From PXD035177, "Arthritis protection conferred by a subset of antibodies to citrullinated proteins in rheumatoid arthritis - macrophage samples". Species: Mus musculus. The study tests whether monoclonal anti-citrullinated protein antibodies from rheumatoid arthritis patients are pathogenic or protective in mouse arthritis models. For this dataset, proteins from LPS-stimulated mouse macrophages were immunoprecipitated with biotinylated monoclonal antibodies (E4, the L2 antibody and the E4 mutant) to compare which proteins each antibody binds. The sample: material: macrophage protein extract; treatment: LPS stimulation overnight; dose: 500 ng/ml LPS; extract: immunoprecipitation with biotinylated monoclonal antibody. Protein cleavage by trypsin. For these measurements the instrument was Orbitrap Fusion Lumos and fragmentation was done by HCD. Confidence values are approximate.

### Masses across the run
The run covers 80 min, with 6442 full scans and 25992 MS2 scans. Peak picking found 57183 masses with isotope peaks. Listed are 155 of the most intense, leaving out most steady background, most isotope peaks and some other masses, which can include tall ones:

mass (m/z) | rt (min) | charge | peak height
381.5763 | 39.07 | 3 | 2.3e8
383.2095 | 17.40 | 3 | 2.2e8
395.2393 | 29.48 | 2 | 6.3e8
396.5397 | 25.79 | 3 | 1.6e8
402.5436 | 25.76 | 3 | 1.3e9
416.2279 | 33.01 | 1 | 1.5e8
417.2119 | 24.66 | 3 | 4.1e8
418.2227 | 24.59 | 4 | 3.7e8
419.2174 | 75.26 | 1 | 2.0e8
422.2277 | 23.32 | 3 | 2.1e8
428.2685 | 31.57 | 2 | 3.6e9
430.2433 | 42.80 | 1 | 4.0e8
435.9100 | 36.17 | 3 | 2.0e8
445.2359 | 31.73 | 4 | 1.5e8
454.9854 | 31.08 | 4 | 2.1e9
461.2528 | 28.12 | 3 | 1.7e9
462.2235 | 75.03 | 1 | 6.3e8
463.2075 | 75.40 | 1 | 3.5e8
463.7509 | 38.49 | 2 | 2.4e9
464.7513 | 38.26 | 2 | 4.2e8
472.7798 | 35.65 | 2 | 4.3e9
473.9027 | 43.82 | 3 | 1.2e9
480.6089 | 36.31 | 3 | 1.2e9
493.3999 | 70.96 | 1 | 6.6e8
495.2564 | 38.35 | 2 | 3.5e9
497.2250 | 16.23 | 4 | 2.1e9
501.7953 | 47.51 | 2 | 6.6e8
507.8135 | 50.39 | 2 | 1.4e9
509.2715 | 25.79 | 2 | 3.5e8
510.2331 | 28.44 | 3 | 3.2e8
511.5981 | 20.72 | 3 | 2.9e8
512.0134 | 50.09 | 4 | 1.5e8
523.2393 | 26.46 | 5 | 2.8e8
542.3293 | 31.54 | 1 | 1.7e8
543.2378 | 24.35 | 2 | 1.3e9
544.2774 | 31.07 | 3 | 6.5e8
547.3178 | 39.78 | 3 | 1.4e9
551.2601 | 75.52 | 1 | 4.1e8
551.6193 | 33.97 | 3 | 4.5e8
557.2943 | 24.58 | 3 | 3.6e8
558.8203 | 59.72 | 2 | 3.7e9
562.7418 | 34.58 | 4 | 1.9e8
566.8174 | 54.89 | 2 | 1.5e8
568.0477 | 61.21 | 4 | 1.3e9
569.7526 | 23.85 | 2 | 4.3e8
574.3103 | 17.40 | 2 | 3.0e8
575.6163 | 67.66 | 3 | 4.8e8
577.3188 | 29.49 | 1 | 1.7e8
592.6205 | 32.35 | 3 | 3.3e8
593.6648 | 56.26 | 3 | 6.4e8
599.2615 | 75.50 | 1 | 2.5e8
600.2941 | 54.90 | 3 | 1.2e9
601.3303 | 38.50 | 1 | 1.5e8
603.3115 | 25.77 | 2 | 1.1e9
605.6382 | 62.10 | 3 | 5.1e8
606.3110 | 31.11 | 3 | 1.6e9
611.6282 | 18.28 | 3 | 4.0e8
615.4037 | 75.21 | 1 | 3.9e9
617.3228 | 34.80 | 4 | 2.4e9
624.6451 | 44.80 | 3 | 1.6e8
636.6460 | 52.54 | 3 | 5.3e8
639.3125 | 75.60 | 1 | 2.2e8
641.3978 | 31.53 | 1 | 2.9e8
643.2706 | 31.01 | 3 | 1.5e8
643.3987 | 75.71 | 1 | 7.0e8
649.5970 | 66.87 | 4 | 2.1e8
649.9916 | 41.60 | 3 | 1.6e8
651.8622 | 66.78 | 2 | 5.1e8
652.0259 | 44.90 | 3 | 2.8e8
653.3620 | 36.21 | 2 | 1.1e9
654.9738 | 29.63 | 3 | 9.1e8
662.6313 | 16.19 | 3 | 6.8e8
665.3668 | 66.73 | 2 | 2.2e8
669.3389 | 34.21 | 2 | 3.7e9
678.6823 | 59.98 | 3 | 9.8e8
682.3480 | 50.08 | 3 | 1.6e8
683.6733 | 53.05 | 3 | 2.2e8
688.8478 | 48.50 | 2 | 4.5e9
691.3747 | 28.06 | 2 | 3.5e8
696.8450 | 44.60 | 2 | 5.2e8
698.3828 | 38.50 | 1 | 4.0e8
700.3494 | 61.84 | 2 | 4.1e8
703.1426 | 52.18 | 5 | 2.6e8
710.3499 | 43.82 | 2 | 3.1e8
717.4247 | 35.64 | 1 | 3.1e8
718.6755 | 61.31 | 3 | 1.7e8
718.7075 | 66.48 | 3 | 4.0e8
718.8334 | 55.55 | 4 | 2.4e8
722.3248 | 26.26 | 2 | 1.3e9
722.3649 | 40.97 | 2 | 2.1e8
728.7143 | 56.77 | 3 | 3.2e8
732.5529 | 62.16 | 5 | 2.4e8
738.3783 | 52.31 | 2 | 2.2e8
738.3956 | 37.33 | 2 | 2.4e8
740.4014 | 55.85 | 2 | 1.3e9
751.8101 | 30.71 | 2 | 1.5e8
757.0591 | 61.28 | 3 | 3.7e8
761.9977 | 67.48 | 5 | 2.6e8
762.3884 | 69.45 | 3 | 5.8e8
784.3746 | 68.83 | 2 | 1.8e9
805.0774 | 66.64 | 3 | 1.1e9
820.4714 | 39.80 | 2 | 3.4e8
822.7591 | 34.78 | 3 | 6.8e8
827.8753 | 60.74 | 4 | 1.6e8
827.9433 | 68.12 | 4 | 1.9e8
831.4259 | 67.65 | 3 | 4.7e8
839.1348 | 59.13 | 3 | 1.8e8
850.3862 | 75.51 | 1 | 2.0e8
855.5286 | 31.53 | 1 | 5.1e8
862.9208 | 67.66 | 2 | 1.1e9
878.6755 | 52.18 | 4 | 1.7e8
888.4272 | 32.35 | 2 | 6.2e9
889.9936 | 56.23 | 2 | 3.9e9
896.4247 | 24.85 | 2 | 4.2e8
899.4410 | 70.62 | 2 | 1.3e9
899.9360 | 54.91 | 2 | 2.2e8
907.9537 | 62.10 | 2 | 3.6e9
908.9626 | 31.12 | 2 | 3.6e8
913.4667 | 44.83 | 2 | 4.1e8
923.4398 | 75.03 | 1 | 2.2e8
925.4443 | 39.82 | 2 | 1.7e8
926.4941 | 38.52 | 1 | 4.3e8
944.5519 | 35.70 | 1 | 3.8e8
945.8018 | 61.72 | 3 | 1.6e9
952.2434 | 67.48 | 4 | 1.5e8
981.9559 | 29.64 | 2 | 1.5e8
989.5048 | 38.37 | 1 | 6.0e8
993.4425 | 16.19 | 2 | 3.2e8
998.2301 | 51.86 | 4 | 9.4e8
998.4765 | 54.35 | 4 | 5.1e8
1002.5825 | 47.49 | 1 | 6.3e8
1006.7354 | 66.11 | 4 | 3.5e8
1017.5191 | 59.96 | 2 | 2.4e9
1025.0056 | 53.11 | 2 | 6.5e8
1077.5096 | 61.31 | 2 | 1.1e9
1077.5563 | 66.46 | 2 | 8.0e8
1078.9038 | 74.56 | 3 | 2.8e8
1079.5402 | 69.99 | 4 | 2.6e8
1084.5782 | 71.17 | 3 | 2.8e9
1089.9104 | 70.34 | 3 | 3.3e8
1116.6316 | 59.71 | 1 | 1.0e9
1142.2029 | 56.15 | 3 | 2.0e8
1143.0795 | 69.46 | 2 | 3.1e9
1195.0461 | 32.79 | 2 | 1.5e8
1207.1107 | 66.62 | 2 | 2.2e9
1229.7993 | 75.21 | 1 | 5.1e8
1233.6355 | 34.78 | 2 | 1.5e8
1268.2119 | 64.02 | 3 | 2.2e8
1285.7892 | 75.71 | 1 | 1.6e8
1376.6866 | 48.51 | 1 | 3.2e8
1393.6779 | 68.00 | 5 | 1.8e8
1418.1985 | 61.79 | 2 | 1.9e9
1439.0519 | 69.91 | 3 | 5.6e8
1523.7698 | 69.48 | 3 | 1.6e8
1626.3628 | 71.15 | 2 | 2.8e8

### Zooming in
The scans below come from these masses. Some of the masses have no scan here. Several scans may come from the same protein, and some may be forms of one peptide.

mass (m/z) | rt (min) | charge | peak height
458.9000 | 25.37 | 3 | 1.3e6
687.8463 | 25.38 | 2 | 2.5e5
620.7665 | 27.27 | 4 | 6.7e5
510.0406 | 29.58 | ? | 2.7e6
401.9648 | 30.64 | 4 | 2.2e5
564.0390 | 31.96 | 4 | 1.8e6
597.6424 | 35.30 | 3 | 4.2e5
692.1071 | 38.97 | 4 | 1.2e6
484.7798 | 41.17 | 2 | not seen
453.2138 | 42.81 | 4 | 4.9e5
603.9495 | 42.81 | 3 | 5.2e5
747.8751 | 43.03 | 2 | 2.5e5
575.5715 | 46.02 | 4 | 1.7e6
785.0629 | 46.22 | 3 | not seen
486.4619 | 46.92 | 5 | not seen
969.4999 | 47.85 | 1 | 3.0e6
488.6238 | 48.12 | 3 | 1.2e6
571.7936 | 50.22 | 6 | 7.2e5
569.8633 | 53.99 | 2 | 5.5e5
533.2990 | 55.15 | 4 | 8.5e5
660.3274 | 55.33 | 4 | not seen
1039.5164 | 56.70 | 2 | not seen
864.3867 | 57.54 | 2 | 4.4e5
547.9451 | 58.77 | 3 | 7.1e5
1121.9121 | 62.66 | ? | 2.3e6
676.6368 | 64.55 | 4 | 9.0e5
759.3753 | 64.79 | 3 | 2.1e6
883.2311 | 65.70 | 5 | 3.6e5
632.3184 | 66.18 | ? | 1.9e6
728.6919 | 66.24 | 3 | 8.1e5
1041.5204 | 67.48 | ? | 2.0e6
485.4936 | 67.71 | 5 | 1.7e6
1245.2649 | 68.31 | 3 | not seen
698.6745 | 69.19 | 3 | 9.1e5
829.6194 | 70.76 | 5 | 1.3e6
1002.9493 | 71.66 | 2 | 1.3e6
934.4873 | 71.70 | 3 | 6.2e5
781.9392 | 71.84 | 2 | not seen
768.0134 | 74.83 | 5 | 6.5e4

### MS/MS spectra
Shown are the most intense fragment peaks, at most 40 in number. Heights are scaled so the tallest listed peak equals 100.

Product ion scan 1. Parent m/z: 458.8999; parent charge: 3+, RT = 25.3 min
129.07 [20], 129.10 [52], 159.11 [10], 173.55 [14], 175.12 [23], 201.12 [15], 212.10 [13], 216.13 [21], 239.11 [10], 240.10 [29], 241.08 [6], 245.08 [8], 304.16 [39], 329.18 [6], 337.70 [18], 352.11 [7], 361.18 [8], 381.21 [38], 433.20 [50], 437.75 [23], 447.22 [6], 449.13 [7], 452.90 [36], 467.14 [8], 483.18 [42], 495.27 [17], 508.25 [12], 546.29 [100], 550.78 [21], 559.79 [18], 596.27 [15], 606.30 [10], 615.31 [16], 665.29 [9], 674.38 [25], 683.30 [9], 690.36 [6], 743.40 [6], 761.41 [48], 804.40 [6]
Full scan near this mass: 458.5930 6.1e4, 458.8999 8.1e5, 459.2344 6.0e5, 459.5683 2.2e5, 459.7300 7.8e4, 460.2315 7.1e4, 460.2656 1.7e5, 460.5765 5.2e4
Candidate sequences:
1. QQEDISKLEER - high, 99%
Peak assignments: 546.29 is y4; 433.20 is y3; 761.41 is y6; 483.18 is b4-H2O; 304.16 is y2; 381.21 is y6(2+); 452.90 is prec-H2O(3+); 240.10 is b2-NH3; 674.38 is y5; 437.75 is y7(2+); 175.12 is y1; 216.13 is internal SK; 550.78 is y9-H2O(2+); 337.70 is y5(2+); 559.79 is y9(2+); 495.27 is y8(2+); 615.31 is y10-NH3(2+); 596.27 is b5-H2O; 201.12 is internal IS; 239.11 is b2-H2O; 683.30 is b6-H2O; 245.08 is internal ED; 329.18 is y5-NH3(2+); 743.40 is y6-H2O

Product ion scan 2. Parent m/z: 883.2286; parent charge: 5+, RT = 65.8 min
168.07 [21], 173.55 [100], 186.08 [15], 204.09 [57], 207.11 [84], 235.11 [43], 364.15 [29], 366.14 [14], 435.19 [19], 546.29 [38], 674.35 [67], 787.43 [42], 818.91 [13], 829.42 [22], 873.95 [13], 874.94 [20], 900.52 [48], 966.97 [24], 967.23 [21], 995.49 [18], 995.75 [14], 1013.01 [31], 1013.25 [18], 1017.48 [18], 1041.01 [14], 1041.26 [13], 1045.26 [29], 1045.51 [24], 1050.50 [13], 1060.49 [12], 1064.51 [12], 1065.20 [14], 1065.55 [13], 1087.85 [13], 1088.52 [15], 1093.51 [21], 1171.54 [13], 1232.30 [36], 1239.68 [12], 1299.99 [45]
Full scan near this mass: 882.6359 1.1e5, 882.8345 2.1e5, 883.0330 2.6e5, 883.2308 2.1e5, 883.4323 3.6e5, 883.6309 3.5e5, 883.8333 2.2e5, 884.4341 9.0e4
Candidate sequences:
1. AYEALYNFSHFNPVQTQIFHTLYHTDC(cam)NVLLGAPTGSGK picked at isotope +1 - very low, 15%
2. AYEALYNFSHFN(deam)PVQTQIFHTLYHTDC(cam)NVLLGAPTGSGK - very low, 10%
3. AYEALYN(deam)FSHFNPVQTQIFHTLYHTDC(cam)NVLLGAPTGSGK - very low, 10%
4. AYEALYNFSHFNPVQTQIFHTLYHTDC(cam)N(deam)VLLGAPTGSGK - very low, 10%
5. something else - low, 55%
Peak assignments, taking the likeliest candidate: 207.11 is a2; 674.35 is y8; 900.52 is y10; 235.11 is b2; 787.43 is y9; 546.29 is y6; 364.15 is b3; 435.19 is b4

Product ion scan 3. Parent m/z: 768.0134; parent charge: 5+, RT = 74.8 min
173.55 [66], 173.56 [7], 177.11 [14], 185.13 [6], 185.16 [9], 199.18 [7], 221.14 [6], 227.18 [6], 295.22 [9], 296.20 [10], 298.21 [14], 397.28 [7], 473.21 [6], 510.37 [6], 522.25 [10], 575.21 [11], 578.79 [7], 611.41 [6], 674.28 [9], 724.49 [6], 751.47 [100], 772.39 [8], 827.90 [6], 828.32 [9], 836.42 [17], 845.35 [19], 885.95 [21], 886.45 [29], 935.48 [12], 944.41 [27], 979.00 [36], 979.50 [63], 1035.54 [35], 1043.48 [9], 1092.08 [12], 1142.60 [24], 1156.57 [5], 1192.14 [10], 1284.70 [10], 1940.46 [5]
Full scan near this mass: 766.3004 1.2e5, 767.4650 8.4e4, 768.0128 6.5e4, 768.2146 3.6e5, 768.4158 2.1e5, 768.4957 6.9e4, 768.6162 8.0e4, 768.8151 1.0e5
Candidate sequences:
1. MDQEAVGNVVLLALVTLISVVQNAFFAHKVEHESK - fairly high, 90%
Peak assignments: 979.50 is y17(2+) isotope; 979.00 is y17(2+); 1035.54 is y18(2+); 886.45 is y15(2+) isotope; 944.41 is b9; 1142.60 is y20(2+); 885.95 is y15(2+); 845.35 is b8; 836.42 is y14(2+); 298.21 is internal LLA; 1092.08 is y19(2+); 935.48 is y16(2+); 575.21 is b5; 1192.14 is y21(2+); 674.28 is b6; 1043.48 is b10; 828.32 is b8-NH3; 772.39 is y13(2+); 397.28 is internal VLLA; 827.90 is y14-NH3(2+); 1156.57 is b11

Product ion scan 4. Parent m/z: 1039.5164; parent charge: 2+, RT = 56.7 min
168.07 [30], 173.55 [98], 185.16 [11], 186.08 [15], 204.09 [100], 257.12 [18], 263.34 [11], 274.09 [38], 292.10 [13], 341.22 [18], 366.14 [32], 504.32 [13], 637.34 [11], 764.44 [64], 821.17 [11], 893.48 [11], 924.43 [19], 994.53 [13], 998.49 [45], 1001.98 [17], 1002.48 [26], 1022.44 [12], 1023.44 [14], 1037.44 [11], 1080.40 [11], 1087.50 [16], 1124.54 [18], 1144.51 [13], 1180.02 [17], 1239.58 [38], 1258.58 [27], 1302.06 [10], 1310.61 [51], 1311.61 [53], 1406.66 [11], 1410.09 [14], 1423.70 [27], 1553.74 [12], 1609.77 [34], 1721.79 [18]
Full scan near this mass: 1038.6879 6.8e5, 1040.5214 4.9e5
Candidate sequences:
1. VLQQGEIADC(cam)AEPYMIIK - high, 99%
Peak assignments: 764.44 is y6; 1311.61 is y11 isotope; 1310.61 is y11; 1239.58 is y10; 1609.77 is y14; 1423.70 is y12; 924.43 is y16-H2O(2+); 341.22 is b3; 1124.54 is y9; 504.32 is y4; 185.16 is a2; 893.48 is y7; 637.34 is b6-H2O

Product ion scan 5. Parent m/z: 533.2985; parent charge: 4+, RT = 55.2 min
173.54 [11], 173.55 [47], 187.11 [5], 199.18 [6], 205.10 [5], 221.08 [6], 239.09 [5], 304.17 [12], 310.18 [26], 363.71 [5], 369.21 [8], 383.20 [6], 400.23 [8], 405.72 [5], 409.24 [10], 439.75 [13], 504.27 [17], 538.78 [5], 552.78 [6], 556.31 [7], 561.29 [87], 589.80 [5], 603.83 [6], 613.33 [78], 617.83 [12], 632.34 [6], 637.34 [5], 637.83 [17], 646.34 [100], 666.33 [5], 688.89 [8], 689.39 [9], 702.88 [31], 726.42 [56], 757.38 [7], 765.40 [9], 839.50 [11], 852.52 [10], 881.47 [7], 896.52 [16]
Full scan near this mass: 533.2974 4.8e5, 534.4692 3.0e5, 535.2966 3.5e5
Candidate sequences:
1. RKEDHVLENLGLLGFVYK - high, 99%
Peak assignments: 646.34 is b11(2+); 561.29 is b9(2+); 613.33 is y5; 726.42 is y6; 702.88 is b12(2+); 310.18 is y2; 504.27 is b8(2+); 637.83 is b11-NH3(2+); 896.52 is y8; 439.75 is b7(2+); 304.17 is internal GFV; 617.83 is b10(2+); 839.50 is y7; 409.24 is y3; 765.40 is b6; 556.31 is y4; 552.78 is b9-NH3(2+); 383.20 is b6(2+); 363.71 is y6(2+); 637.34 is b11-H2O(2+); 666.33 is b5; 205.10 is internal GF

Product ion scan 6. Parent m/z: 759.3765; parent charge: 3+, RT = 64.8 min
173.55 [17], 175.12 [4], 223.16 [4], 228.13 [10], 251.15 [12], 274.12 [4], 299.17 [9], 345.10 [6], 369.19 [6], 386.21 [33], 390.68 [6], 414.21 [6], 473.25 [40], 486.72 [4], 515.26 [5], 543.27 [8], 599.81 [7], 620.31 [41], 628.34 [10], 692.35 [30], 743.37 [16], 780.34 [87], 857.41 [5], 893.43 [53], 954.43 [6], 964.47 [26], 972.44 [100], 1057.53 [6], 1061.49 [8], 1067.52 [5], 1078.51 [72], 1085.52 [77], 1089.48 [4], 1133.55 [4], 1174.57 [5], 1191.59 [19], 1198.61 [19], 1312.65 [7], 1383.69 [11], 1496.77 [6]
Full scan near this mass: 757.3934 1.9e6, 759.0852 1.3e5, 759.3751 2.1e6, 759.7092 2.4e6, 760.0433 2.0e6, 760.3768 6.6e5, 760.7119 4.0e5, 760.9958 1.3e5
Candidate sequences:
1. HLYTLDGGDIINALC(cam)FSPNR - high, 99%
Peak assignments: 972.44 is b9; 780.34 is y6; 1085.52 is b10; 1078.51 is y9; 893.43 is y7; 620.31 is y5; 473.25 is y4; 386.21 is y3; 692.35 is b13(2+); 964.47 is y8; 1198.61 is b11; 1191.59 is y10; 743.37 is b6; 251.15 is b2; 1383.69 is b13; 628.34 is b5; 228.13 is internal IN; 299.17 is internal INA; 543.27 is b10(2+); 1061.49 is y9-NH3; 599.81 is b11(2+); 1312.65 is b12; 1496.77 is b14; 345.10 is internal DGGD; 390.68 is y6(2+); 1057.53 is a10; 369.19 is y3-NH3; 954.43 is b9-H2O; 414.21 is b3; 1174.57 is y10-NH3; 857.41 is b8; 515.26 is b4; 1067.52 is b10-H2O; 175.12 is y1; 486.72 is b9(2+); 223.16 is a2; 274.12 is internal LC(cam)

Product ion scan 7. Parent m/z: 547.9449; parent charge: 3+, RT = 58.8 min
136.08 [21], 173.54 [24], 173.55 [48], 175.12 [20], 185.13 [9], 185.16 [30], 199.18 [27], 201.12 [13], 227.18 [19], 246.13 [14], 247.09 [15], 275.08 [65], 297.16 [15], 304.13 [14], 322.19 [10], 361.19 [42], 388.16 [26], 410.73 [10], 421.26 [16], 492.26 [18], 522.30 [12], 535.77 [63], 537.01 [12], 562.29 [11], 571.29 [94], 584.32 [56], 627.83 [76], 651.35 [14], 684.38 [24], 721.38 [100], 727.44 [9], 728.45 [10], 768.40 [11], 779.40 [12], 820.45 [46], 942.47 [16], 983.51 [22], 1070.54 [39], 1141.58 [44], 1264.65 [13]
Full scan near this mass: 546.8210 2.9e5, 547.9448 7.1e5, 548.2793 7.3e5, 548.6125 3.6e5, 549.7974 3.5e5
Candidate sequences:
1. NC(cam)LLASYVHYVFR - high, 99%
Peak assignments: 721.38 is y5; 571.29 is y9(2+); 627.83 is y10(2+); 275.08 is b2; 535.77 is y8(2+); 584.32 is y4; 820.45 is y6; 1141.58 is y9; 361.19 is y5(2+); 1070.54 is y8; 199.18 is internal LL-CO; 388.16 is b3; 684.38 is y11(2+); 983.51 is y7; 136.08 is Y immonium; 175.12 is y1; 227.18 is internal LL; 492.26 is y7(2+); 421.26 is y3; 247.09 is a2; 562.29 is y9-H2O(2+); 322.19 is y2; 410.73 is y6(2+); 185.13 is internal LA

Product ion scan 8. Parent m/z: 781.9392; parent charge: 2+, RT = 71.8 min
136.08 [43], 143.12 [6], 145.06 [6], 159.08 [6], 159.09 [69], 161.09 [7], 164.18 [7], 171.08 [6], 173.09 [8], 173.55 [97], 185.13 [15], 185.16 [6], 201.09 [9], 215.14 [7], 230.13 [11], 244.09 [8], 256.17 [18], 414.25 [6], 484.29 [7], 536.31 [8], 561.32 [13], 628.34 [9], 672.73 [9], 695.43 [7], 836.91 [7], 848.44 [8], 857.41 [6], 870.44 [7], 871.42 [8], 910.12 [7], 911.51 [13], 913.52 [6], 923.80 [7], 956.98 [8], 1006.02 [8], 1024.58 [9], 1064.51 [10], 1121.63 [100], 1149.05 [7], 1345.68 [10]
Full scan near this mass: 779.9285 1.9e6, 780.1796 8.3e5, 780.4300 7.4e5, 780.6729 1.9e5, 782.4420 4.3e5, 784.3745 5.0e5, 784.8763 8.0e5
Candidate sequences:
1. IAAWPISEFFLIR - high, 99%
Peak assignments: 1121.63 is y9; 159.09 is W immonium; 256.17 is b3; 185.13 is b2; 911.51 is y7; 561.32 is y9(2+); 1024.58 is y8; 695.43 is y5

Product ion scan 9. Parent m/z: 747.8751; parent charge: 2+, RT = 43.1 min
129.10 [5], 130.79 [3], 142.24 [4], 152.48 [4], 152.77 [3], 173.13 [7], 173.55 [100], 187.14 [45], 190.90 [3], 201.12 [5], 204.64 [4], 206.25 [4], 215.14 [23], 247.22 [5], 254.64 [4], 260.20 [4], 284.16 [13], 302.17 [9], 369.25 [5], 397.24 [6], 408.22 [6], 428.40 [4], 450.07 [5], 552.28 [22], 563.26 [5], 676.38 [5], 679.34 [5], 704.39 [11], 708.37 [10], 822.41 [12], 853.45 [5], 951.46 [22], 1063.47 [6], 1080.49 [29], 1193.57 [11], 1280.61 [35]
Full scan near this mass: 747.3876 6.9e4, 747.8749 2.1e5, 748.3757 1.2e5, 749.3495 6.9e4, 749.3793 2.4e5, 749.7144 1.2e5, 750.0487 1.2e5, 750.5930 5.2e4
Candidate sequences:
1. TLSLEENGVGSNFK - high, 99%
Peak assignments: 187.14 is a2; 1280.61 is y12; 1080.49 is y10; 215.14 is b2; 552.28 is y5; 951.46 is y9; 284.16 is b3-H2O; 822.41 is y8; 1193.57 is y11; 708.37 is y7; 302.17 is b3; 173.13 is internal LS-CO; 397.24 is b4-H2O; 408.22 is y3; 1063.47 is y10-NH3; 129.10 is y1-H2O; 201.12 is internal LS

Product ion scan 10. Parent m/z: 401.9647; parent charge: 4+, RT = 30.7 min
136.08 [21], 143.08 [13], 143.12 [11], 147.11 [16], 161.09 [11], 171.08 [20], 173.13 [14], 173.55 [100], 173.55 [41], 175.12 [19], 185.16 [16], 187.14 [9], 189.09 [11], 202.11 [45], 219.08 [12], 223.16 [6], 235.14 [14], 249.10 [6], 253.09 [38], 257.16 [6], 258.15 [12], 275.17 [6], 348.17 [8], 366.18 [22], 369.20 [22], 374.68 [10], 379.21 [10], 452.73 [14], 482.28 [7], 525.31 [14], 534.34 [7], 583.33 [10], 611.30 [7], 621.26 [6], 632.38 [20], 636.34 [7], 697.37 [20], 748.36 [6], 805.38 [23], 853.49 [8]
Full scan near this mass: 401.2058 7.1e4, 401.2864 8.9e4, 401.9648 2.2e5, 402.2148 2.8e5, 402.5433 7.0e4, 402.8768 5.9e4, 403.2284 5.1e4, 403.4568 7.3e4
Candidate sequences:
1. LDHIDGTSLQHLQK - fairly high, 90%
Peak assignments: 366.18 is b3; 147.11 is y1; 525.31 is y4; 258.15 is y2-NH3; 853.49 is y7; 348.17 is b3-H2O; 636.34 is y5-NH3; 257.16 is y2-H2O; 275.17 is y2

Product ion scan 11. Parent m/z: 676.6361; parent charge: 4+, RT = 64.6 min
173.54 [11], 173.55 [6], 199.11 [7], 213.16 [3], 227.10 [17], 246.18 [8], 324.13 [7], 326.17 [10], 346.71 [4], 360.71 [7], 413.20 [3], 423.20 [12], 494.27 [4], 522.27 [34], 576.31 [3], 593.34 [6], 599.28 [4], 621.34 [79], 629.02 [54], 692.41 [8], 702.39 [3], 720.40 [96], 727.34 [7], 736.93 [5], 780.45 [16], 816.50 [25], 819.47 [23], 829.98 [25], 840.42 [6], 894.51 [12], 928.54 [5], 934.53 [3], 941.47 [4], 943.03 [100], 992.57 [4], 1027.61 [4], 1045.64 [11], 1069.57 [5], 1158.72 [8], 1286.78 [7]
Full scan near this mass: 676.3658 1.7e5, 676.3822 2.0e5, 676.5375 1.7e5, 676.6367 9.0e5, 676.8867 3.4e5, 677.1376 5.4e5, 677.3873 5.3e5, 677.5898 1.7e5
Candidate sequences:
1. GHEVVVVVPEVSWQLTKPLNFVVK - high, 99%
Peak assignments: 943.03 is y16(2+); 720.40 is b7; 621.34 is b6; 629.02 is y16(3+); 522.27 is b5; 816.50 is y7; 829.98 is y14(2+); 819.47 is b8; 227.10 is internal PE; 780.45 is y13(2+); 894.51 is y15(2+); 423.20 is b4; 1045.64 is y9; 326.17 is internal VPE; 1158.72 is y10; 246.18 is y2; 692.41 is a7; 199.11 is internal PE-CO; 324.13 is b3; 360.71 is b7(2+); 727.34 is internal PEVSWQ; 1286.78 is y11; 593.34 is a6; 736.93 is y12(2+); 494.27 is a5; 992.57 is y17(2+); 599.28 is internal PEVSW; 413.20 is internal PEVS; 702.39 is b7-H2O; 934.53 is y16-NH3(2+)

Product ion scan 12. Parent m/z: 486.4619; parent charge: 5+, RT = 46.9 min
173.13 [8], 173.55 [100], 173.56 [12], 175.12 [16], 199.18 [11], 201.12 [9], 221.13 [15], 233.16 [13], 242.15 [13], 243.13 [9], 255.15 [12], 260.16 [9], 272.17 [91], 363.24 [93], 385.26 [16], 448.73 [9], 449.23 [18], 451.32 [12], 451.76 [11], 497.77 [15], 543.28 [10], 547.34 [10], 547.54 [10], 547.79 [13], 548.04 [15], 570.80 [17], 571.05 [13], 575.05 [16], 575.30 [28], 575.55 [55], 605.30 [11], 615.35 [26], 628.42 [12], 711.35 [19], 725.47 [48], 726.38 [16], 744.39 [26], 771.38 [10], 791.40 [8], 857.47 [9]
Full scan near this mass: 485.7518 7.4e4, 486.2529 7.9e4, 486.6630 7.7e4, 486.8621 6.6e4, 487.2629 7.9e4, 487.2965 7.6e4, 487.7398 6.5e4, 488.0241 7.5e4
Candidate sequences:
1. LQDLHKLEEAEKHIEETLPR - fairly high, 90%
Peak assignments: 272.17 is y2; 744.39 is y6; 615.35 is y5; 385.26 is y3; 726.38 is y12(2+); 175.12 is y1; 497.77 is y8(2+); 242.15 is b2; 255.15 is y2-NH3; 857.47 is y7

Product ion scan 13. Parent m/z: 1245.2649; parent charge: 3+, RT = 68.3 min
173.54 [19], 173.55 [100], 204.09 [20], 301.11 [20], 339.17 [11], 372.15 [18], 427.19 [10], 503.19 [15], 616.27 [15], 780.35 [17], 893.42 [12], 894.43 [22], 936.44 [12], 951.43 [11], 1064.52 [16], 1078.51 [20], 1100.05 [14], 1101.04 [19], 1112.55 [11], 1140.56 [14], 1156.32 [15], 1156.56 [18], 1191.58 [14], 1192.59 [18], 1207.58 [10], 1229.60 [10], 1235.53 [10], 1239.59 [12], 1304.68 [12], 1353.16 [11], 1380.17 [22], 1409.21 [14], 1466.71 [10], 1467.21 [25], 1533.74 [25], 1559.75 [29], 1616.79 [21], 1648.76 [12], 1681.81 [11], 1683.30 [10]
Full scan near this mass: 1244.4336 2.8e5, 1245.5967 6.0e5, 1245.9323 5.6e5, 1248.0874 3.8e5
Compared with scan 6, the neutral mass is about 1457.67 Da heavier. The peaks in common include that scan's y6, y7, y9 and y10.
Candidate sequences:
1. DGQAMLWDLNEGKHLYTLDGGDIINALC(cam)FSPNR - fairly high, 90%
Peak assignments: 1559.75 is y27(2+); 1467.21 is y26(2+) isotope; 1533.74 is y14; 1078.51 is y9; 301.11 is b3; 1192.59 is y10 isotope; 372.15 is b4; 780.35 is y6; 503.19 is b5; 616.27 is b6; 1409.21 is y25(2+); 1191.58 is y10; 893.42 is y7; 1648.76 is y15; 1304.68 is y11; 1239.59 is prec-NH3(3+); 936.44 is b16(2+); 1681.81 is y29(2+); 1466.71 is y26(2+)

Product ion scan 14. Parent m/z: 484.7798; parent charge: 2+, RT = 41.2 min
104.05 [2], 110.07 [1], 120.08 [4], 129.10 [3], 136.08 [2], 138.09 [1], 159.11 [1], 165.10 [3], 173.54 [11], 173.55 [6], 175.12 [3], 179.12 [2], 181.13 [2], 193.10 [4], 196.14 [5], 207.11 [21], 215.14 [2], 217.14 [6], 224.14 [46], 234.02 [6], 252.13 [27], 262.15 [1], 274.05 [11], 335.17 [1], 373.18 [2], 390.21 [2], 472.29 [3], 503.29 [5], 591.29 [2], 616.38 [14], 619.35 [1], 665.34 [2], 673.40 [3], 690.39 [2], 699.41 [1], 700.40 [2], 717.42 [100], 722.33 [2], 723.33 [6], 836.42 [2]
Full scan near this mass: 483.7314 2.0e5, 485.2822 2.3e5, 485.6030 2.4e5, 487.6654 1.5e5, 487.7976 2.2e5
Candidate sequences:
1. GPPTSVAALR - fairly high, 90%
Peak assignments: 717.42 is y7; 224.14 is a3; 252.13 is b3; 616.38 is y6; 175.12 is y1; 700.40 is y7-NH3; 699.41 is y7-H2O; 335.17 is b4-H2O

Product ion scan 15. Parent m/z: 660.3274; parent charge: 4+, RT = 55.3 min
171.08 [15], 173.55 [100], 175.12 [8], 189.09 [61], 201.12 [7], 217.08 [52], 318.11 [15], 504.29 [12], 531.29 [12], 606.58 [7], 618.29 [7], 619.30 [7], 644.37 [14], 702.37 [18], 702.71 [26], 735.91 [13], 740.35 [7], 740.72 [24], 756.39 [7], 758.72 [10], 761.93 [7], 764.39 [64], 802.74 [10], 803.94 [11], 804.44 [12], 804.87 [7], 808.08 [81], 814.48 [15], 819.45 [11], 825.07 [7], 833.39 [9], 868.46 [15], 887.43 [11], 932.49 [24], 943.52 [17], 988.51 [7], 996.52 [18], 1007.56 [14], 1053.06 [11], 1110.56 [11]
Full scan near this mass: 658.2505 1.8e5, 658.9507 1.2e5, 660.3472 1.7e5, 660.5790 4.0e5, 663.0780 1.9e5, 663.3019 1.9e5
Candidate sequences:
1. SEMADLQQEHQREIEGLLENIR - high, 99%
Peak assignments: 808.08 is y20(3+); 764.39 is y19(3+); 189.09 is a2; 217.08 is b2; 702.71 is y17(3+) isotope; 740.72 is y18(3+); 932.49 is y15(2+); 996.52 is y16(2+); 702.37 is y17(3+); 943.52 is y8; 868.46 is y14(2+); 814.48 is y7; 318.11 is internal MAD; 644.37 is y5; 531.29 is y4; 804.44 is y13(2+) isotope; 803.94 is y13(2+); 1053.06 is y17(2+); 1110.56 is y18(2+); 175.12 is y1

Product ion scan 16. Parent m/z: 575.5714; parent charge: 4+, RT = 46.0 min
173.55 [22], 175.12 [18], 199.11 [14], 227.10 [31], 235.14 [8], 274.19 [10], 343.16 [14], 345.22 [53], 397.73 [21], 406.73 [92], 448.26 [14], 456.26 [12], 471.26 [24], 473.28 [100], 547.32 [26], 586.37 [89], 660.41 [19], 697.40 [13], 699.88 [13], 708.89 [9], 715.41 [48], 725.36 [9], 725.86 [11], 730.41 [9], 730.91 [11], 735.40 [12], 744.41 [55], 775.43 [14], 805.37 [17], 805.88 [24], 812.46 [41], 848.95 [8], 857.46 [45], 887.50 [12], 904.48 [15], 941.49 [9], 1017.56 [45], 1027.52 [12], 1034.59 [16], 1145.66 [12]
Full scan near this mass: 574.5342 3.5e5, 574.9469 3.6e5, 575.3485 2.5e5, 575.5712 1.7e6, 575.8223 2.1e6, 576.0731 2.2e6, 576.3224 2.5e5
Candidate sequences:
1. KYGVVLDEIKPSSAPELQAVR - high, 99%
Peak assignments: 473.28 is y4; 406.73 is y7(2+); 586.37 is y5; 744.41 is b14(2+); 345.22 is y3; 715.41 is y6; 857.46 is b16(2+); 1017.56 is b9; 812.46 is y7; 227.10 is internal PE; 547.32 is b5; 397.73 is y7-H2O(2+); 660.41 is b6; 175.12 is y1; 904.48 is b8; 448.26 is b4; 343.16 is internal PSSA; 199.11 is internal PE-CO; 775.43 is b7; 697.40 is y6-H2O; 699.88 is b13-H2O(2+); 1145.66 is b10; 735.40 is b14-H2O(2+); 456.26 is y4-NH3; 274.19 is y2; 708.89 is b13(2+); 848.95 is b16-NH3(2+)

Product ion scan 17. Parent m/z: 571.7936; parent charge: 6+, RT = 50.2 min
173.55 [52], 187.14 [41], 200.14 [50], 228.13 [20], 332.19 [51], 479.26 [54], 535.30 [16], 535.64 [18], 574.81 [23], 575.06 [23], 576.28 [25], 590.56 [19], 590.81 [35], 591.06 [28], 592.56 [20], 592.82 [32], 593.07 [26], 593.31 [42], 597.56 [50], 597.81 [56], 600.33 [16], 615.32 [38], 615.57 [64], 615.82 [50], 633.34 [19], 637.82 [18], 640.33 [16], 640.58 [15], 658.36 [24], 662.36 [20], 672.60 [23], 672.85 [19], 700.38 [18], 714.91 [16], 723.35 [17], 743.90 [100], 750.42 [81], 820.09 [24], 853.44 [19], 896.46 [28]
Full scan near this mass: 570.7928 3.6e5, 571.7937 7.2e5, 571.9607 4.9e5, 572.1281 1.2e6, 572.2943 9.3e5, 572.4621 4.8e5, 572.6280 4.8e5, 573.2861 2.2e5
Candidate sequences:
1. ISKEVLADRPLFPHVLC(cam)HNC(cam)AVEFNFGQK - low, 60%
2. something else - low, 40%
Peak assignments: 479.26 is y4; 332.19 is y3; 593.31 is y5; 576.28 is y5-NH3; 820.09 is b21(3+); 535.64 is b14(3+) isotope; 723.35 is y6-NH3; 535.30 is b14(3+)

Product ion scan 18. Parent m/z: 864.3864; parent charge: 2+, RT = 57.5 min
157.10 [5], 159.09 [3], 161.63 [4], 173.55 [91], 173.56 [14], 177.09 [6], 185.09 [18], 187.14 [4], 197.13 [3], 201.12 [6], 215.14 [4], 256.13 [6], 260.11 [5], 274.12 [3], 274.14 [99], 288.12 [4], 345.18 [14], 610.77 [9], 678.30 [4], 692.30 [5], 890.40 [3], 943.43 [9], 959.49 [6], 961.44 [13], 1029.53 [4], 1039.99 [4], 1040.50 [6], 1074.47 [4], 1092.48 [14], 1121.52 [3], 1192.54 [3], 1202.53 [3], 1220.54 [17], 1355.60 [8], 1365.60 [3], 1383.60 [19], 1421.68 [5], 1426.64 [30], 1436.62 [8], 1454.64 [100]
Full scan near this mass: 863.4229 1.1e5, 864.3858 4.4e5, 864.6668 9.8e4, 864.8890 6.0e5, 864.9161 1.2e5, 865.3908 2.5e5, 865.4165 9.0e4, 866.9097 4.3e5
Candidate sequences:
1. ENDFDRLAMQYAPSA - high, 99%
Peak assignments: 1454.64 is b12; 274.14 is y3; 1426.64 is a12; 1383.60 is b11; 185.09 is internal PS; 1220.54 is b10; 1092.48 is b9; 345.18 is y4; 961.44 is b8; 610.77 is b10(2+); 943.43 is b8-H2O; 1436.62 is b12-H2O; 1355.60 is a11; 256.13 is y3-H2O; 177.09 is y2; 260.11 is internal MQ; 157.10 is internal PS-CO; 692.30 is b11(2+); 1074.47 is b9-H2O; 1202.53 is b10-H2O; 1192.54 is a10; 1365.60 is b11-H2O; 890.40 is b7

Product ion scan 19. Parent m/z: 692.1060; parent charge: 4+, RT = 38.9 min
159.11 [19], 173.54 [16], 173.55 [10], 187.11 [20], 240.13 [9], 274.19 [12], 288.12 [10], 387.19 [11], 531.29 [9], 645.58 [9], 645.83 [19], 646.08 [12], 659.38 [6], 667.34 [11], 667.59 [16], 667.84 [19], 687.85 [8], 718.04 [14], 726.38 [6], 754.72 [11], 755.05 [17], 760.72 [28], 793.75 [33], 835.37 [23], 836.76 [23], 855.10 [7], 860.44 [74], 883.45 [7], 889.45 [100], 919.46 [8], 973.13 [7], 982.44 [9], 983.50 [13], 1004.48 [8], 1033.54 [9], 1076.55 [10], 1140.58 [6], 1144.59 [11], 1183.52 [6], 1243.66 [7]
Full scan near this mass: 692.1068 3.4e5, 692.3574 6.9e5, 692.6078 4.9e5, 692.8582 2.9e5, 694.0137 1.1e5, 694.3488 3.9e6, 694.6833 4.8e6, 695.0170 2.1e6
Candidate sequences:
1. VSAEVQSVKEEQAHVEQEVKQEVR - high, 99%
Peak assignments: 889.45 is y23(3+); 860.44 is y22(3+); 793.75 is y20(3+); 760.72 is y19(3+); 836.76 is y21(3+); 187.11 is b2; 667.84 is y23(4+) 2nd isotope; 645.83 is y22(4+) isotope; 159.11 is a2; 667.59 is y23(4+) isotope; 718.04 is y18(3+); 983.50 is y16(2+); 274.19 is y2; 646.08 is y22(4+) 2nd isotope; 1144.59 is y9; 387.19 is b4; 667.34 is y23(4+); 288.12 is internal SAE; 1076.55 is y18(2+); 240.13 is b3-H2O; 531.29 is y4; 645.58 is y22(4+); 687.85 is prec-NH3(4+); 1004.48 is b18(2+); 919.46 is y15(2+); 1243.66 is y10; 659.38 is y5; 726.38 is y12(2+); 1140.58 is y19(2+)

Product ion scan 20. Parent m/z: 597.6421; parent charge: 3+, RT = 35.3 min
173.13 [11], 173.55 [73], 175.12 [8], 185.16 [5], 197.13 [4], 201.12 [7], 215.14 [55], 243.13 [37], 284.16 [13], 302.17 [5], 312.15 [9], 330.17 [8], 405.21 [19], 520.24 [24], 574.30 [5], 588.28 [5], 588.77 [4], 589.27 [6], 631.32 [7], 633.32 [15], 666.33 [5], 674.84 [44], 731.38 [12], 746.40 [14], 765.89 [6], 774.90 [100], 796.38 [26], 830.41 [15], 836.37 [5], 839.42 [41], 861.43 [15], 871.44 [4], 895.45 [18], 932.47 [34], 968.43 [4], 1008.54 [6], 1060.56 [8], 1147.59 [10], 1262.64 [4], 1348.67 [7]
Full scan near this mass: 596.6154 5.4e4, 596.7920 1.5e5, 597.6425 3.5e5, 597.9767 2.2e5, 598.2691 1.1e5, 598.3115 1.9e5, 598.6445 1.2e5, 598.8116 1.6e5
Candidate sequences:
1. IESISNSKADLIDTER - high, 99%
Peak assignments: 774.90 is y14(2+); 215.14 is a2; 674.84 is y12(2+); 839.42 is y15(2+); 243.13 is b2; 932.47 is y8; 520.24 is y4; 405.21 is y3; 830.41 is y15-H2O(2+); 633.32 is y5; 861.43 is y7; 746.40 is y6; 731.38 is y13(2+); 173.13 is internal SI-CO; 1147.59 is y10; 312.15 is b3-H2O; 1060.56 is y9; 330.17 is b3; 175.12 is y1; 631.32 is y11(2+); 201.12 is internal SI; 1348.67 is y12; 765.89 is y14-H2O(2+); 574.30 is y10(2+); 666.33 is y12-NH3(2+); 302.17 is a3

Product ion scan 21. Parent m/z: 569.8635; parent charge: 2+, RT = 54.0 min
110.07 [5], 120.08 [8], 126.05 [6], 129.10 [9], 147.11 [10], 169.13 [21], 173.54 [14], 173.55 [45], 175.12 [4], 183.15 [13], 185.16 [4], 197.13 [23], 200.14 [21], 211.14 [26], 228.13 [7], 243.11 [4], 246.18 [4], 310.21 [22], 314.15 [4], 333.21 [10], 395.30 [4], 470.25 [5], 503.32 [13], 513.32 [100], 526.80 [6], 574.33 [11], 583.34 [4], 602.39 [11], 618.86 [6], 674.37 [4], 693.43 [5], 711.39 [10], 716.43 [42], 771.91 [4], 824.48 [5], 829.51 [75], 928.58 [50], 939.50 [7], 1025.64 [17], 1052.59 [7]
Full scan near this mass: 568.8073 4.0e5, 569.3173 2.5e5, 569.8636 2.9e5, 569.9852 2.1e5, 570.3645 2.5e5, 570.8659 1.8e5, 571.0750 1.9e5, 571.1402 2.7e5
Candidate sequences:
1. LPVINVGISVK - high, 99%
Peak assignments: 513.32 is y10(2+); 829.51 is y8; 928.58 is y9; 716.43 is y7; 211.14 is b2; 197.13 is internal PV; 310.21 is b3; 169.13 is internal PV-CO; 1025.64 is y10; 183.15 is a2; 503.32 is y5; 602.39 is y6; 333.21 is y3; 147.11 is y1; 129.10 is y1-H2O; 693.43 is b7; 246.18 is y2
Probable second peptide in the scan: NLNQALLDLHALGSAR, 3+, precursor 569.32. Ions: 175.12 is y1; 228.13 is b2; 574.33 is y6; 711.39 is y7; 824.48 is y8; 939.50 is y9; 1052.59 is y10

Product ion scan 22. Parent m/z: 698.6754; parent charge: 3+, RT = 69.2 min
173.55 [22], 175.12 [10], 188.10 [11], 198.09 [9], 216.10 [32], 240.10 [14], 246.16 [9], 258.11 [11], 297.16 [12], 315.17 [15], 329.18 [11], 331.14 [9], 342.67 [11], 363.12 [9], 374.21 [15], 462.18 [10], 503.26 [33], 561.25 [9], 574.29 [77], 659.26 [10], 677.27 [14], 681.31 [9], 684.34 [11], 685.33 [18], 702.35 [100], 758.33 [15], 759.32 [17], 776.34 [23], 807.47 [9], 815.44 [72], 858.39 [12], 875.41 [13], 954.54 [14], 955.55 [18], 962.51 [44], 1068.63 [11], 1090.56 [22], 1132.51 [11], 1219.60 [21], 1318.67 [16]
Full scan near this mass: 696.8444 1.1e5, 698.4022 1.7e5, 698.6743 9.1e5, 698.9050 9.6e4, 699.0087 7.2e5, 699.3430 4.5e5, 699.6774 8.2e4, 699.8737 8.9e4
Candidate sequences:
1. NTVMC(cam)AVVEQFLQAEQAR - high, 99%
Peak assignments: 702.35 is y6; 574.29 is y5; 815.44 is y7; 962.51 is y8; 503.26 is y4; 216.10 is b2; 776.34 is b7; 1090.56 is y9; 1219.60 is y10; 685.33 is y6-NH3; 759.32 is b7-NH3; 1318.67 is y11; 758.33 is b7-H2O; 374.21 is y3; 315.17 is b3; 677.27 is b6; 240.10 is internal EQ-H2O; 875.41 is b8; 858.39 is b8-NH3; 297.16 is b3-H2O; 1132.51 is b10; 684.34 is y6-H2O; 188.10 is a2; 342.67 is y6-H2O(2+); 258.11 is internal EQ; 462.18 is internal VMC(cam)A; 175.12 is y1; 659.26 is b6-H2O; 363.12 is internal MC(cam)A; 246.16 is y2; 198.09 is b2-H2O; 331.14 is internal C(cam)AV

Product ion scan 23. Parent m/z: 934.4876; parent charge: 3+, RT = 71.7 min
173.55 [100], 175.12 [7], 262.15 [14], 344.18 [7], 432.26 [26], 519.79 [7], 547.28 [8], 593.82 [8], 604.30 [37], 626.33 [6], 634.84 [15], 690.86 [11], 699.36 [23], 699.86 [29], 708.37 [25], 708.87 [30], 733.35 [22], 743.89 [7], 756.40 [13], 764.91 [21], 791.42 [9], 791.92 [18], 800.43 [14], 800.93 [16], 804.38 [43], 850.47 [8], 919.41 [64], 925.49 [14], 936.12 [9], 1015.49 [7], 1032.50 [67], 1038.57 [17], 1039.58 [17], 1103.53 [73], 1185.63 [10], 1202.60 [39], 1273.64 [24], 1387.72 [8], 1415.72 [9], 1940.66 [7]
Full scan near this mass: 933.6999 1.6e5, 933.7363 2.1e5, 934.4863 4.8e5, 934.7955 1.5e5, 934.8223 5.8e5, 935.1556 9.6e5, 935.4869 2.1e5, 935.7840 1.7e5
Candidate sequences:
1. QQHFLTGLLFTELAVALDAEGDGISR - high, 99%
Peak assignments: 1103.53 is y11; 1032.50 is y10; 919.41 is y9; 804.38 is y8; 1202.60 is y12; 604.30 is y6; 708.87 is b12(2+) isotope; 699.86 is b12-H2O(2+) isotope; 432.26 is y4; 708.37 is b12(2+); 1273.64 is y13; 699.36 is b12-H2O(2+); 733.35 is y7; 764.91 is b13(2+); 791.92 is b14-NH3(2+); 1039.58 is b9 isotope; 1038.57 is b9; 800.93 is b14(2+) isotope; 634.84 is b11-H2O(2+); 262.15 is y2; 800.43 is b14(2+); 925.49 is b8; 756.40 is b13-NH3(2+); 791.42 is b14-H2O(2+); 1415.72 is b12; 547.28 is y5; 344.18 is internal TEL; 175.12 is y1; 519.79 is b9(2+)

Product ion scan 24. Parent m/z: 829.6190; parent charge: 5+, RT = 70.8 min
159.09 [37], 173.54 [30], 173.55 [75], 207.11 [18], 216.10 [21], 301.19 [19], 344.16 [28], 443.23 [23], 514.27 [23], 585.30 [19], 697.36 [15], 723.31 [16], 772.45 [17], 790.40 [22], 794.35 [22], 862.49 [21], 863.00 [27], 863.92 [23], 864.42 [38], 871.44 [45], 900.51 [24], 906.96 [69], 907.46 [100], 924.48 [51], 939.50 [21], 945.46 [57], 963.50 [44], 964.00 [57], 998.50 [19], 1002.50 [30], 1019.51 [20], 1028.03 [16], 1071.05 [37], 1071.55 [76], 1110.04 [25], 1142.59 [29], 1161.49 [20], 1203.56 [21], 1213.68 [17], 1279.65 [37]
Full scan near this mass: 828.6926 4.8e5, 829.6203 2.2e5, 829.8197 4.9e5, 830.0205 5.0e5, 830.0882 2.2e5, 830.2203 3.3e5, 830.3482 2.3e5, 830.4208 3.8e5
Candidate sequences:
1. AYPHNLMTFQTKFFYISQLAYWLHAFPELYFQK picked at isotope +1 - fairly high, 90%
Peak assignments: 907.46 is y7-NH3; 1071.55 is y8; 906.96 is y14(2+); 964.00 is y15(2+) isotope; 945.46 is b15(2+); 924.48 is y7; 871.44 is y13(2+); 963.50 is y15(2+); 864.42 is b14(2+) isotope; 159.09 is W immonium; 1071.05 is y17(2+); 1279.65 is y10; 1142.59 is y9; 863.92 is b14(2+); 216.10 is internal SQ; 1203.56 is b10; 585.30 is y4; 207.11 is a2

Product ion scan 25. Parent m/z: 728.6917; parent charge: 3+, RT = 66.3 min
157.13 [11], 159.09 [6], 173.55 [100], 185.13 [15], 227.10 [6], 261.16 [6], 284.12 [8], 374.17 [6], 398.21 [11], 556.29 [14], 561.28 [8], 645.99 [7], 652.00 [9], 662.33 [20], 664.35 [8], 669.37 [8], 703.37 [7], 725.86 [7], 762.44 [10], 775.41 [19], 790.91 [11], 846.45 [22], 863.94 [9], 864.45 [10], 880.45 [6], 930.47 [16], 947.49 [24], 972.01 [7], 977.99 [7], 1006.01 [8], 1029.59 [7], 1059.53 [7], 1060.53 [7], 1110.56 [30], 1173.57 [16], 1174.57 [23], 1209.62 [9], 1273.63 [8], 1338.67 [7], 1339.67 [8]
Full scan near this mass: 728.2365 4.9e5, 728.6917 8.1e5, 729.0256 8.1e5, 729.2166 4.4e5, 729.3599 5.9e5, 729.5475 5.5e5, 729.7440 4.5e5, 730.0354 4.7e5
Candidate sequences:
1. SSGPEFLQEVYTAITYHNK - high, 99%
Peak assignments: 1110.56 is y9; 947.49 is y8; 846.45 is y7; 662.33 is y5; 775.41 is y6; 930.47 is y8-NH3; 398.21 is y3; 864.45 is y14(2+) isotope; 1209.62 is y10; 863.94 is y14(2+); 284.12 is internal GPE; 561.28 is y4; 1339.67 is y11 isotope; 1338.67 is y11; 261.16 is y2; 374.17 is internal PEF

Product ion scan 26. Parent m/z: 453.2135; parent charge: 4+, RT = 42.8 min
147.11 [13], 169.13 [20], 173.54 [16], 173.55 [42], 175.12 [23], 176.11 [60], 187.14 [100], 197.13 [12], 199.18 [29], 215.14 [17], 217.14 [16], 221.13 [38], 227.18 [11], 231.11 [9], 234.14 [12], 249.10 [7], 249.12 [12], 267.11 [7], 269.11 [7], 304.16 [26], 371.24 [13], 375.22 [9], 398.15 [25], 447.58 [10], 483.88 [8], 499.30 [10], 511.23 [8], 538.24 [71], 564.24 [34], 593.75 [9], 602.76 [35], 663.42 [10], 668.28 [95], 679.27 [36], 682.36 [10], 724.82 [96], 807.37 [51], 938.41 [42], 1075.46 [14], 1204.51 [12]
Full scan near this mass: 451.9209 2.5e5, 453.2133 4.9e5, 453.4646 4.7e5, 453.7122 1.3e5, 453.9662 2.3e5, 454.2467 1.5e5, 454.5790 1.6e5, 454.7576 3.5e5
Candidate sequences:
1. FTIIMEHMKDMEER - high, 99%
Peak assignments: 187.14 is internal TI-CO; 724.82 is y11(2+); 668.28 is y10(2+); 538.24 is y8(2+); 807.37 is y6; 938.41 is y7; 221.13 is a2; 679.27 is y5; 602.76 is y9(2+); 564.24 is y4; 199.18 is internal II-CO; 304.16 is y2; 398.15 is internal MEH; 175.12 is y1; 215.14 is internal TI; 1075.46 is y8; 197.13 is internal TI-H2O; 1204.51 is y9; 249.12 is b2; 227.18 is internal II; 231.11 is b2-H2O; 593.75 is y9-H2O(2+); 511.23 is internal IMEH; 269.11 is internal HM; 267.11 is internal EH; 249.10 is internal EH-H2O

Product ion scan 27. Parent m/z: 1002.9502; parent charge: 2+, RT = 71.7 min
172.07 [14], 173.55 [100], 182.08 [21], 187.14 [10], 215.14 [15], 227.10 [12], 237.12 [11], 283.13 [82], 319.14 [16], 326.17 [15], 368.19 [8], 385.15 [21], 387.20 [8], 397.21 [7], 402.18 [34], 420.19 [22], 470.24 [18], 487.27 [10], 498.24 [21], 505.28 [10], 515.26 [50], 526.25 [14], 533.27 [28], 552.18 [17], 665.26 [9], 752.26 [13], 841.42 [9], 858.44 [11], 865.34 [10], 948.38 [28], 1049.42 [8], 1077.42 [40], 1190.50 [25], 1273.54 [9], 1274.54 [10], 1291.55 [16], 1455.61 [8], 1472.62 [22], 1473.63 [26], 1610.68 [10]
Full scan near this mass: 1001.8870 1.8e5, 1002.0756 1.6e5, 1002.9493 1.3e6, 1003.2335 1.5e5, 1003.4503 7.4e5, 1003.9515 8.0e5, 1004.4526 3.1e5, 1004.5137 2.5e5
Candidate sequences:
1. GNFTLPEVAEC(cam)FDEITY - fairly high, 90%
Peak assignments: 283.13 is y2; 515.26 is b5-H2O; 402.18 is b4-H2O; 533.27 is b5; 1473.63 is y12 isotope; 1472.62 is y12; 420.19 is b4; 182.08 is y1; 552.18 is internal EC(cam)FD; 319.14 is b3; 326.17 is internal PEV; 526.25 is internal PEVAE; 172.07 is b2; 858.44 is b8; 505.28 is a5; 397.21 is internal PEVA

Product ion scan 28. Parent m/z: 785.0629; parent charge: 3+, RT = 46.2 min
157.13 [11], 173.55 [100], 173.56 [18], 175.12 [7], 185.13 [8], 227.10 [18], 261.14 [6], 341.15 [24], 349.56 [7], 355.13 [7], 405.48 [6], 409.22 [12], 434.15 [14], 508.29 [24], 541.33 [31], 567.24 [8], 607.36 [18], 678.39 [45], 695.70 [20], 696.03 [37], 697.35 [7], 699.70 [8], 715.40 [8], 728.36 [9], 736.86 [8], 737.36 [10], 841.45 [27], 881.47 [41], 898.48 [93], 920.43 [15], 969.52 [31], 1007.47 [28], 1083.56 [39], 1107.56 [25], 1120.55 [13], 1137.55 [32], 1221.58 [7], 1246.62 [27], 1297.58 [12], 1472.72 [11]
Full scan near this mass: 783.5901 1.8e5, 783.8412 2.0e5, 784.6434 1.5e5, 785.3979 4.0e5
Candidate sequences:
1. ALKVEPENPEYNAGYAVVAYR - high, 99%
Peak assignments: 898.48 is y8; 678.39 is y6; 881.47 is b8; 1083.56 is y10; 541.33 is b5; 969.52 is y9; 1246.62 is y11; 841.45 is y7; 1107.56 is b10; 341.15 is internal PEN; 508.29 is y4; 227.10 is internal EP; 607.36 is y5; 409.22 is y3; 1472.72 is y13; 157.13 is a2; 737.36 is y13(2+) isotope; 728.36 is b13(2+); 185.13 is b2; 736.86 is y13(2+); 567.24 is internal PENPE; 175.12 is y1

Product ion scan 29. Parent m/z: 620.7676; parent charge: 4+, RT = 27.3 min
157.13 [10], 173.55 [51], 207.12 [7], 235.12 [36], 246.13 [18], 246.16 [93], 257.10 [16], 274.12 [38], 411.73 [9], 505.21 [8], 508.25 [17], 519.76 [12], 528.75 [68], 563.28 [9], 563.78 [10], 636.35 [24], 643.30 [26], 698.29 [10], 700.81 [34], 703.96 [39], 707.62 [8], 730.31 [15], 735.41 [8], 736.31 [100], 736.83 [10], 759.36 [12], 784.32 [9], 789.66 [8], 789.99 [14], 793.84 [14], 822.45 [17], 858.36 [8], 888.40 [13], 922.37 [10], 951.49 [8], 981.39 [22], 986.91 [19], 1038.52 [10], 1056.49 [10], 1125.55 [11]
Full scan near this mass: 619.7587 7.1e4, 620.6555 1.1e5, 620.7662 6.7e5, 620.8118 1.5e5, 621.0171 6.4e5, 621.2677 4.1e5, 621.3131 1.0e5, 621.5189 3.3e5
Candidate sequences:
1. LC(cam)PHEQEDADC(cam)SSESVKFDAR - high, 99%
Peak assignments: 246.16 is y2; 703.96 is y18(3+); 274.12 is b2; 235.12 is internal PH; 700.81 is y12(2+); 643.30 is y11(2+); 636.35 is y5; 246.13 is a2; 822.45 is y7; 508.25 is y4; 793.84 is y14(2+); 789.99 is y20(3+) isotope; 519.76 is y9(2+); 1125.55 is y10; 1038.52 is y9; 563.78 is y10(2+) isotope; 563.28 is y10(2+); 411.73 is y7(2+); 735.41 is y6; 858.36 is y15(2+); 951.49 is y8; 789.66 is y20(3+); 505.21 is b8(2+); 207.12 is internal PH-CO

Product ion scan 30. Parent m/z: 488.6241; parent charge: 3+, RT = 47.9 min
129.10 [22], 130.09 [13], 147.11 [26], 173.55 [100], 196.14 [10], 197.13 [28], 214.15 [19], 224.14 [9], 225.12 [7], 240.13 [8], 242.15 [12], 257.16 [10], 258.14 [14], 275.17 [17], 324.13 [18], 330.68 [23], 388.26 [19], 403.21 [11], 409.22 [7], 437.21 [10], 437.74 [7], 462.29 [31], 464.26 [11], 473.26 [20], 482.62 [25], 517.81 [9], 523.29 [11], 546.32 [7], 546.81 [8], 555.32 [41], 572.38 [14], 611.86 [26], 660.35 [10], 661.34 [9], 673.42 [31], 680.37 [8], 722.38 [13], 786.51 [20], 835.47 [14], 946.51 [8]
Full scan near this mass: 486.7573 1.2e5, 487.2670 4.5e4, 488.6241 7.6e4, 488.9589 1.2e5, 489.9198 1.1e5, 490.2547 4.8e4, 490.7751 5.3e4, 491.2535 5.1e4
Candidate sequences:
1. QLLGEHLTAILQK - high, 99%
Peak assignments: 555.32 is y10(2+); 673.42 is y6; 462.29 is y8(2+); 611.86 is y11(2+); 147.11 is y1; 482.62 is prec-H2O(3+); 330.68 is b6-H2O(2+); 129.10 is y1-H2O; 473.26 is b9-H2O(2+); 786.51 is y7; 388.26 is y3; 214.15 is a2; 324.13 is internal GEH; 275.17 is y2; 572.38 is y5; 258.14 is y2-NH3; 130.09 is y1-NH3; 242.15 is b2; 523.29 is b5-H2O; 660.35 is b6-H2O; 437.21 is internal LGEH; 257.16 is y2-H2O; 517.81 is y9-H2O(2+); 224.14 is b2-H2O; 546.81 is y10-NH3(2+); 225.12 is b2-NH3; 546.32 is y10-H2O(2+); 437.74 is b8-H2O(2+)

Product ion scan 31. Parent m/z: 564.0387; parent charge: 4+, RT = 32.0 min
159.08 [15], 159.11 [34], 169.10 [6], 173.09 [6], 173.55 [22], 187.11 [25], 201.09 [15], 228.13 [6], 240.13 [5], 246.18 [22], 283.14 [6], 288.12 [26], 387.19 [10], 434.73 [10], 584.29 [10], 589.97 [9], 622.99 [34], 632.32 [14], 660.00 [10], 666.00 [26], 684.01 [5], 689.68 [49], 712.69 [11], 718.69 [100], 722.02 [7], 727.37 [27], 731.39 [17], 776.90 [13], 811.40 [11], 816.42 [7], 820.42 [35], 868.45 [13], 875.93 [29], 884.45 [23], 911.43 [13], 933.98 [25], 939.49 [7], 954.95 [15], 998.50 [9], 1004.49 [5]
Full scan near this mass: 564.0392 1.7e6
Against scan 19, the neutral mass is about 512.27 Da lighter. Recurring here: scan 19's b2, b4 and b18(2+). Moved by the same mass, divided by the ion's charge: that scan's y9 to 632.32 (y5 here), y10 to 731.39 (y6 here), y16(2+) to 727.37 (y12(2+) here), y18(2+) to 820.42 (y14(2+) here), y19(2+) to 884.45 (y15(2+) here).
Candidate sequences:
1. VSAEVQSVKEEQAHVEQEVK - high, 99%
Peak assignments: 718.69 is y19(3+); 689.68 is y18(3+); 820.42 is y14(2+); 159.11 is a2; 622.99 is y16(3+); 875.93 is b16(2+); 727.37 is y12(2+); 666.00 is y17(3+); 288.12 is internal SAE; 187.11 is b2; 933.98 is y16(2+); 884.45 is y15(2+); 246.18 is y2; 731.39 is y6; 201.09 is internal AE; 159.08 is internal SA; 632.32 is y5; 868.45 is y7; 776.90 is y13(2+); 584.29 is b16(3+); 387.19 is b4; 434.73 is y7(2+); 998.50 is y17(2+); 589.97 is y15(3+); 939.49 is y8; 173.09 is internal AE-CO; 228.13 is internal VQ; 169.10 is b2-H2O; 1004.49 is b18(2+); 240.13 is b3-H2O

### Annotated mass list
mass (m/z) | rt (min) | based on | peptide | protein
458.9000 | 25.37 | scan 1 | QQEDISKLEER | Msr1
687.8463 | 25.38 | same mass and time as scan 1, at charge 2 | QQEDISKLEER | Msr1
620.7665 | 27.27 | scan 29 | LC(cam)PHEQEDADC(cam)SSESVKFDAR | Msr1
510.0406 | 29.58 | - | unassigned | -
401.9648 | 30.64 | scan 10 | LDHIDGTSLQHLQK | Ifit1bl1
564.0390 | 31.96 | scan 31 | VSAEVQSVKEEQAHVEQEVK | Msr1
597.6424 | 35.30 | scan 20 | IESISNSKADLIDTER | Msr1
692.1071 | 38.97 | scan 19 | VSAEVQSVKEEQAHVEQEVKQEVR | Msr1
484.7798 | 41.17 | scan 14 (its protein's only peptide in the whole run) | GPPTSVAALR | Bcr (rests on one peptide)
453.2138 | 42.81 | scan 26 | FTIIMEHMKDMEER | Msr1
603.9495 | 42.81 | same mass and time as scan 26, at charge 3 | FTIIMEHMKDMEER | Msr1
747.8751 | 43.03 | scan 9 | TLSLEENGVGSNFK | Dock8
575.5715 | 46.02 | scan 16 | KYGVVLDEIKPSSAPELQAVR | Cope
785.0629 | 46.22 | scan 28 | ALKVEPENPEYNAGYAVVAYR | Ifit1bl1
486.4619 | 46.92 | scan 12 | LQDLHKLEEAEKHIEETLPR | Ifit1bl1
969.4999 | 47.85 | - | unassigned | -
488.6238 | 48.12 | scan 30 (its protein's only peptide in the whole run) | QLLGEHLTAILQK | Cul4a (or a close relative) (rests on one peptide)
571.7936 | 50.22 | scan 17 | ISKEVLADRPLFPHVLC(cam)HNC(cam)AVEFNFGQK (uncertain) | Hnrnpu, if the peptide is right
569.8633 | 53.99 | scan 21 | LPVINVGISVK | Ascc3
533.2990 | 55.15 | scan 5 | RKEDHVLENLGLLGFVYK | Ifit1bl1
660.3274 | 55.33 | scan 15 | SEMADLQQEHQREIEGLLENIR | Kif3a
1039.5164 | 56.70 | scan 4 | VLQQGEIADC(cam)AEPYMIIK | Dock8
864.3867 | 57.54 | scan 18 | ENDFDRLAMQYAPSA | Cope
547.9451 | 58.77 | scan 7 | NC(cam)LLASYVHYVFR | Dock8
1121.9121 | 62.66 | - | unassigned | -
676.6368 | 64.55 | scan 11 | GHEVVVVVPEVSWQLTKPLNFVVK | Ugt1a7
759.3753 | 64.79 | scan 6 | HLYTLDGGDIINALC(cam)FSPNR | Rack1
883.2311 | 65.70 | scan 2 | AYEALYNFSHFNPVQTQIFHTLYHTDC(cam)NVLLGAPTGSGK picked at isotope +1 (only a guess) | Ascc3, if the peptide is right
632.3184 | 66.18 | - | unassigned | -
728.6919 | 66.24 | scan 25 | SSGPEFLQEVYTAITYHNK | Dock8
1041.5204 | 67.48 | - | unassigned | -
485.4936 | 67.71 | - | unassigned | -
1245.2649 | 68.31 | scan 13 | DGQAMLWDLNEGKHLYTLDGGDIINALC(cam)FSPNR | Rack1
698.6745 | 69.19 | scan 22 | NTVMC(cam)AVVEQFLQAEQAR | Trim25
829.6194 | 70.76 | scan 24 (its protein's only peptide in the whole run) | AYPHNLMTFQTKFFYISQLAYWLHAFPELYFQK picked at isotope +1 | Tram1 (rests on one peptide)
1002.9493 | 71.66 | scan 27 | GNFTLPEVAEC(cam)FDEITY | Hnrnpu
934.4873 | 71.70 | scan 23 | QQHFLTGLLFTELAVALDAEGDGISR | Dock8
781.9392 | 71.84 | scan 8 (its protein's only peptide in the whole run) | IAAWPISEFFLIR | Dolpp1 (rests on one peptide)
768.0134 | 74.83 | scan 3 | MDQEAVGNVVLLALVTLISVVQNAFFAHKVEHESK | Alox5ap

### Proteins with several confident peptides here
- Scans 1, 19, 20, 26, 29 and 31: 6 peptides of Macrophage scavenger receptor types I and II (Msr1, P30204). These scans cover residues 11-31, 115-144, 212-222 and 226-249 of its 458 residues.
- Scans 4, 7, 9, 23 and 25: 5 peptides of Dedicator of cytokinesis protein 8 (Dock8, Q8C147). These scans cover residues 353-370, 450-463, 606-624, 846-858 and 1156-1181 of its 2100 residues.
- Scans 5, 10, 12 and 28: 4 peptides of Interferon induced protein with tetratricpeptide repeats 1B like 1 (Ifit1bl1, E9PXF7). These scans cover residues 172-206, 225-244 and 427-444 of its 470 residues.
- Scans 6 and 13: 2 peptides of Small ribosomal subunit protein RACK1 (Rack1, P68040). These scans cover residues 213-245 of its 317 residues.
- Scans 16 and 18: 2 peptides of Coatomer subunit epsilon (Cope, O89079). These scans cover residues 65-85 and 294-308 of its 308 residues.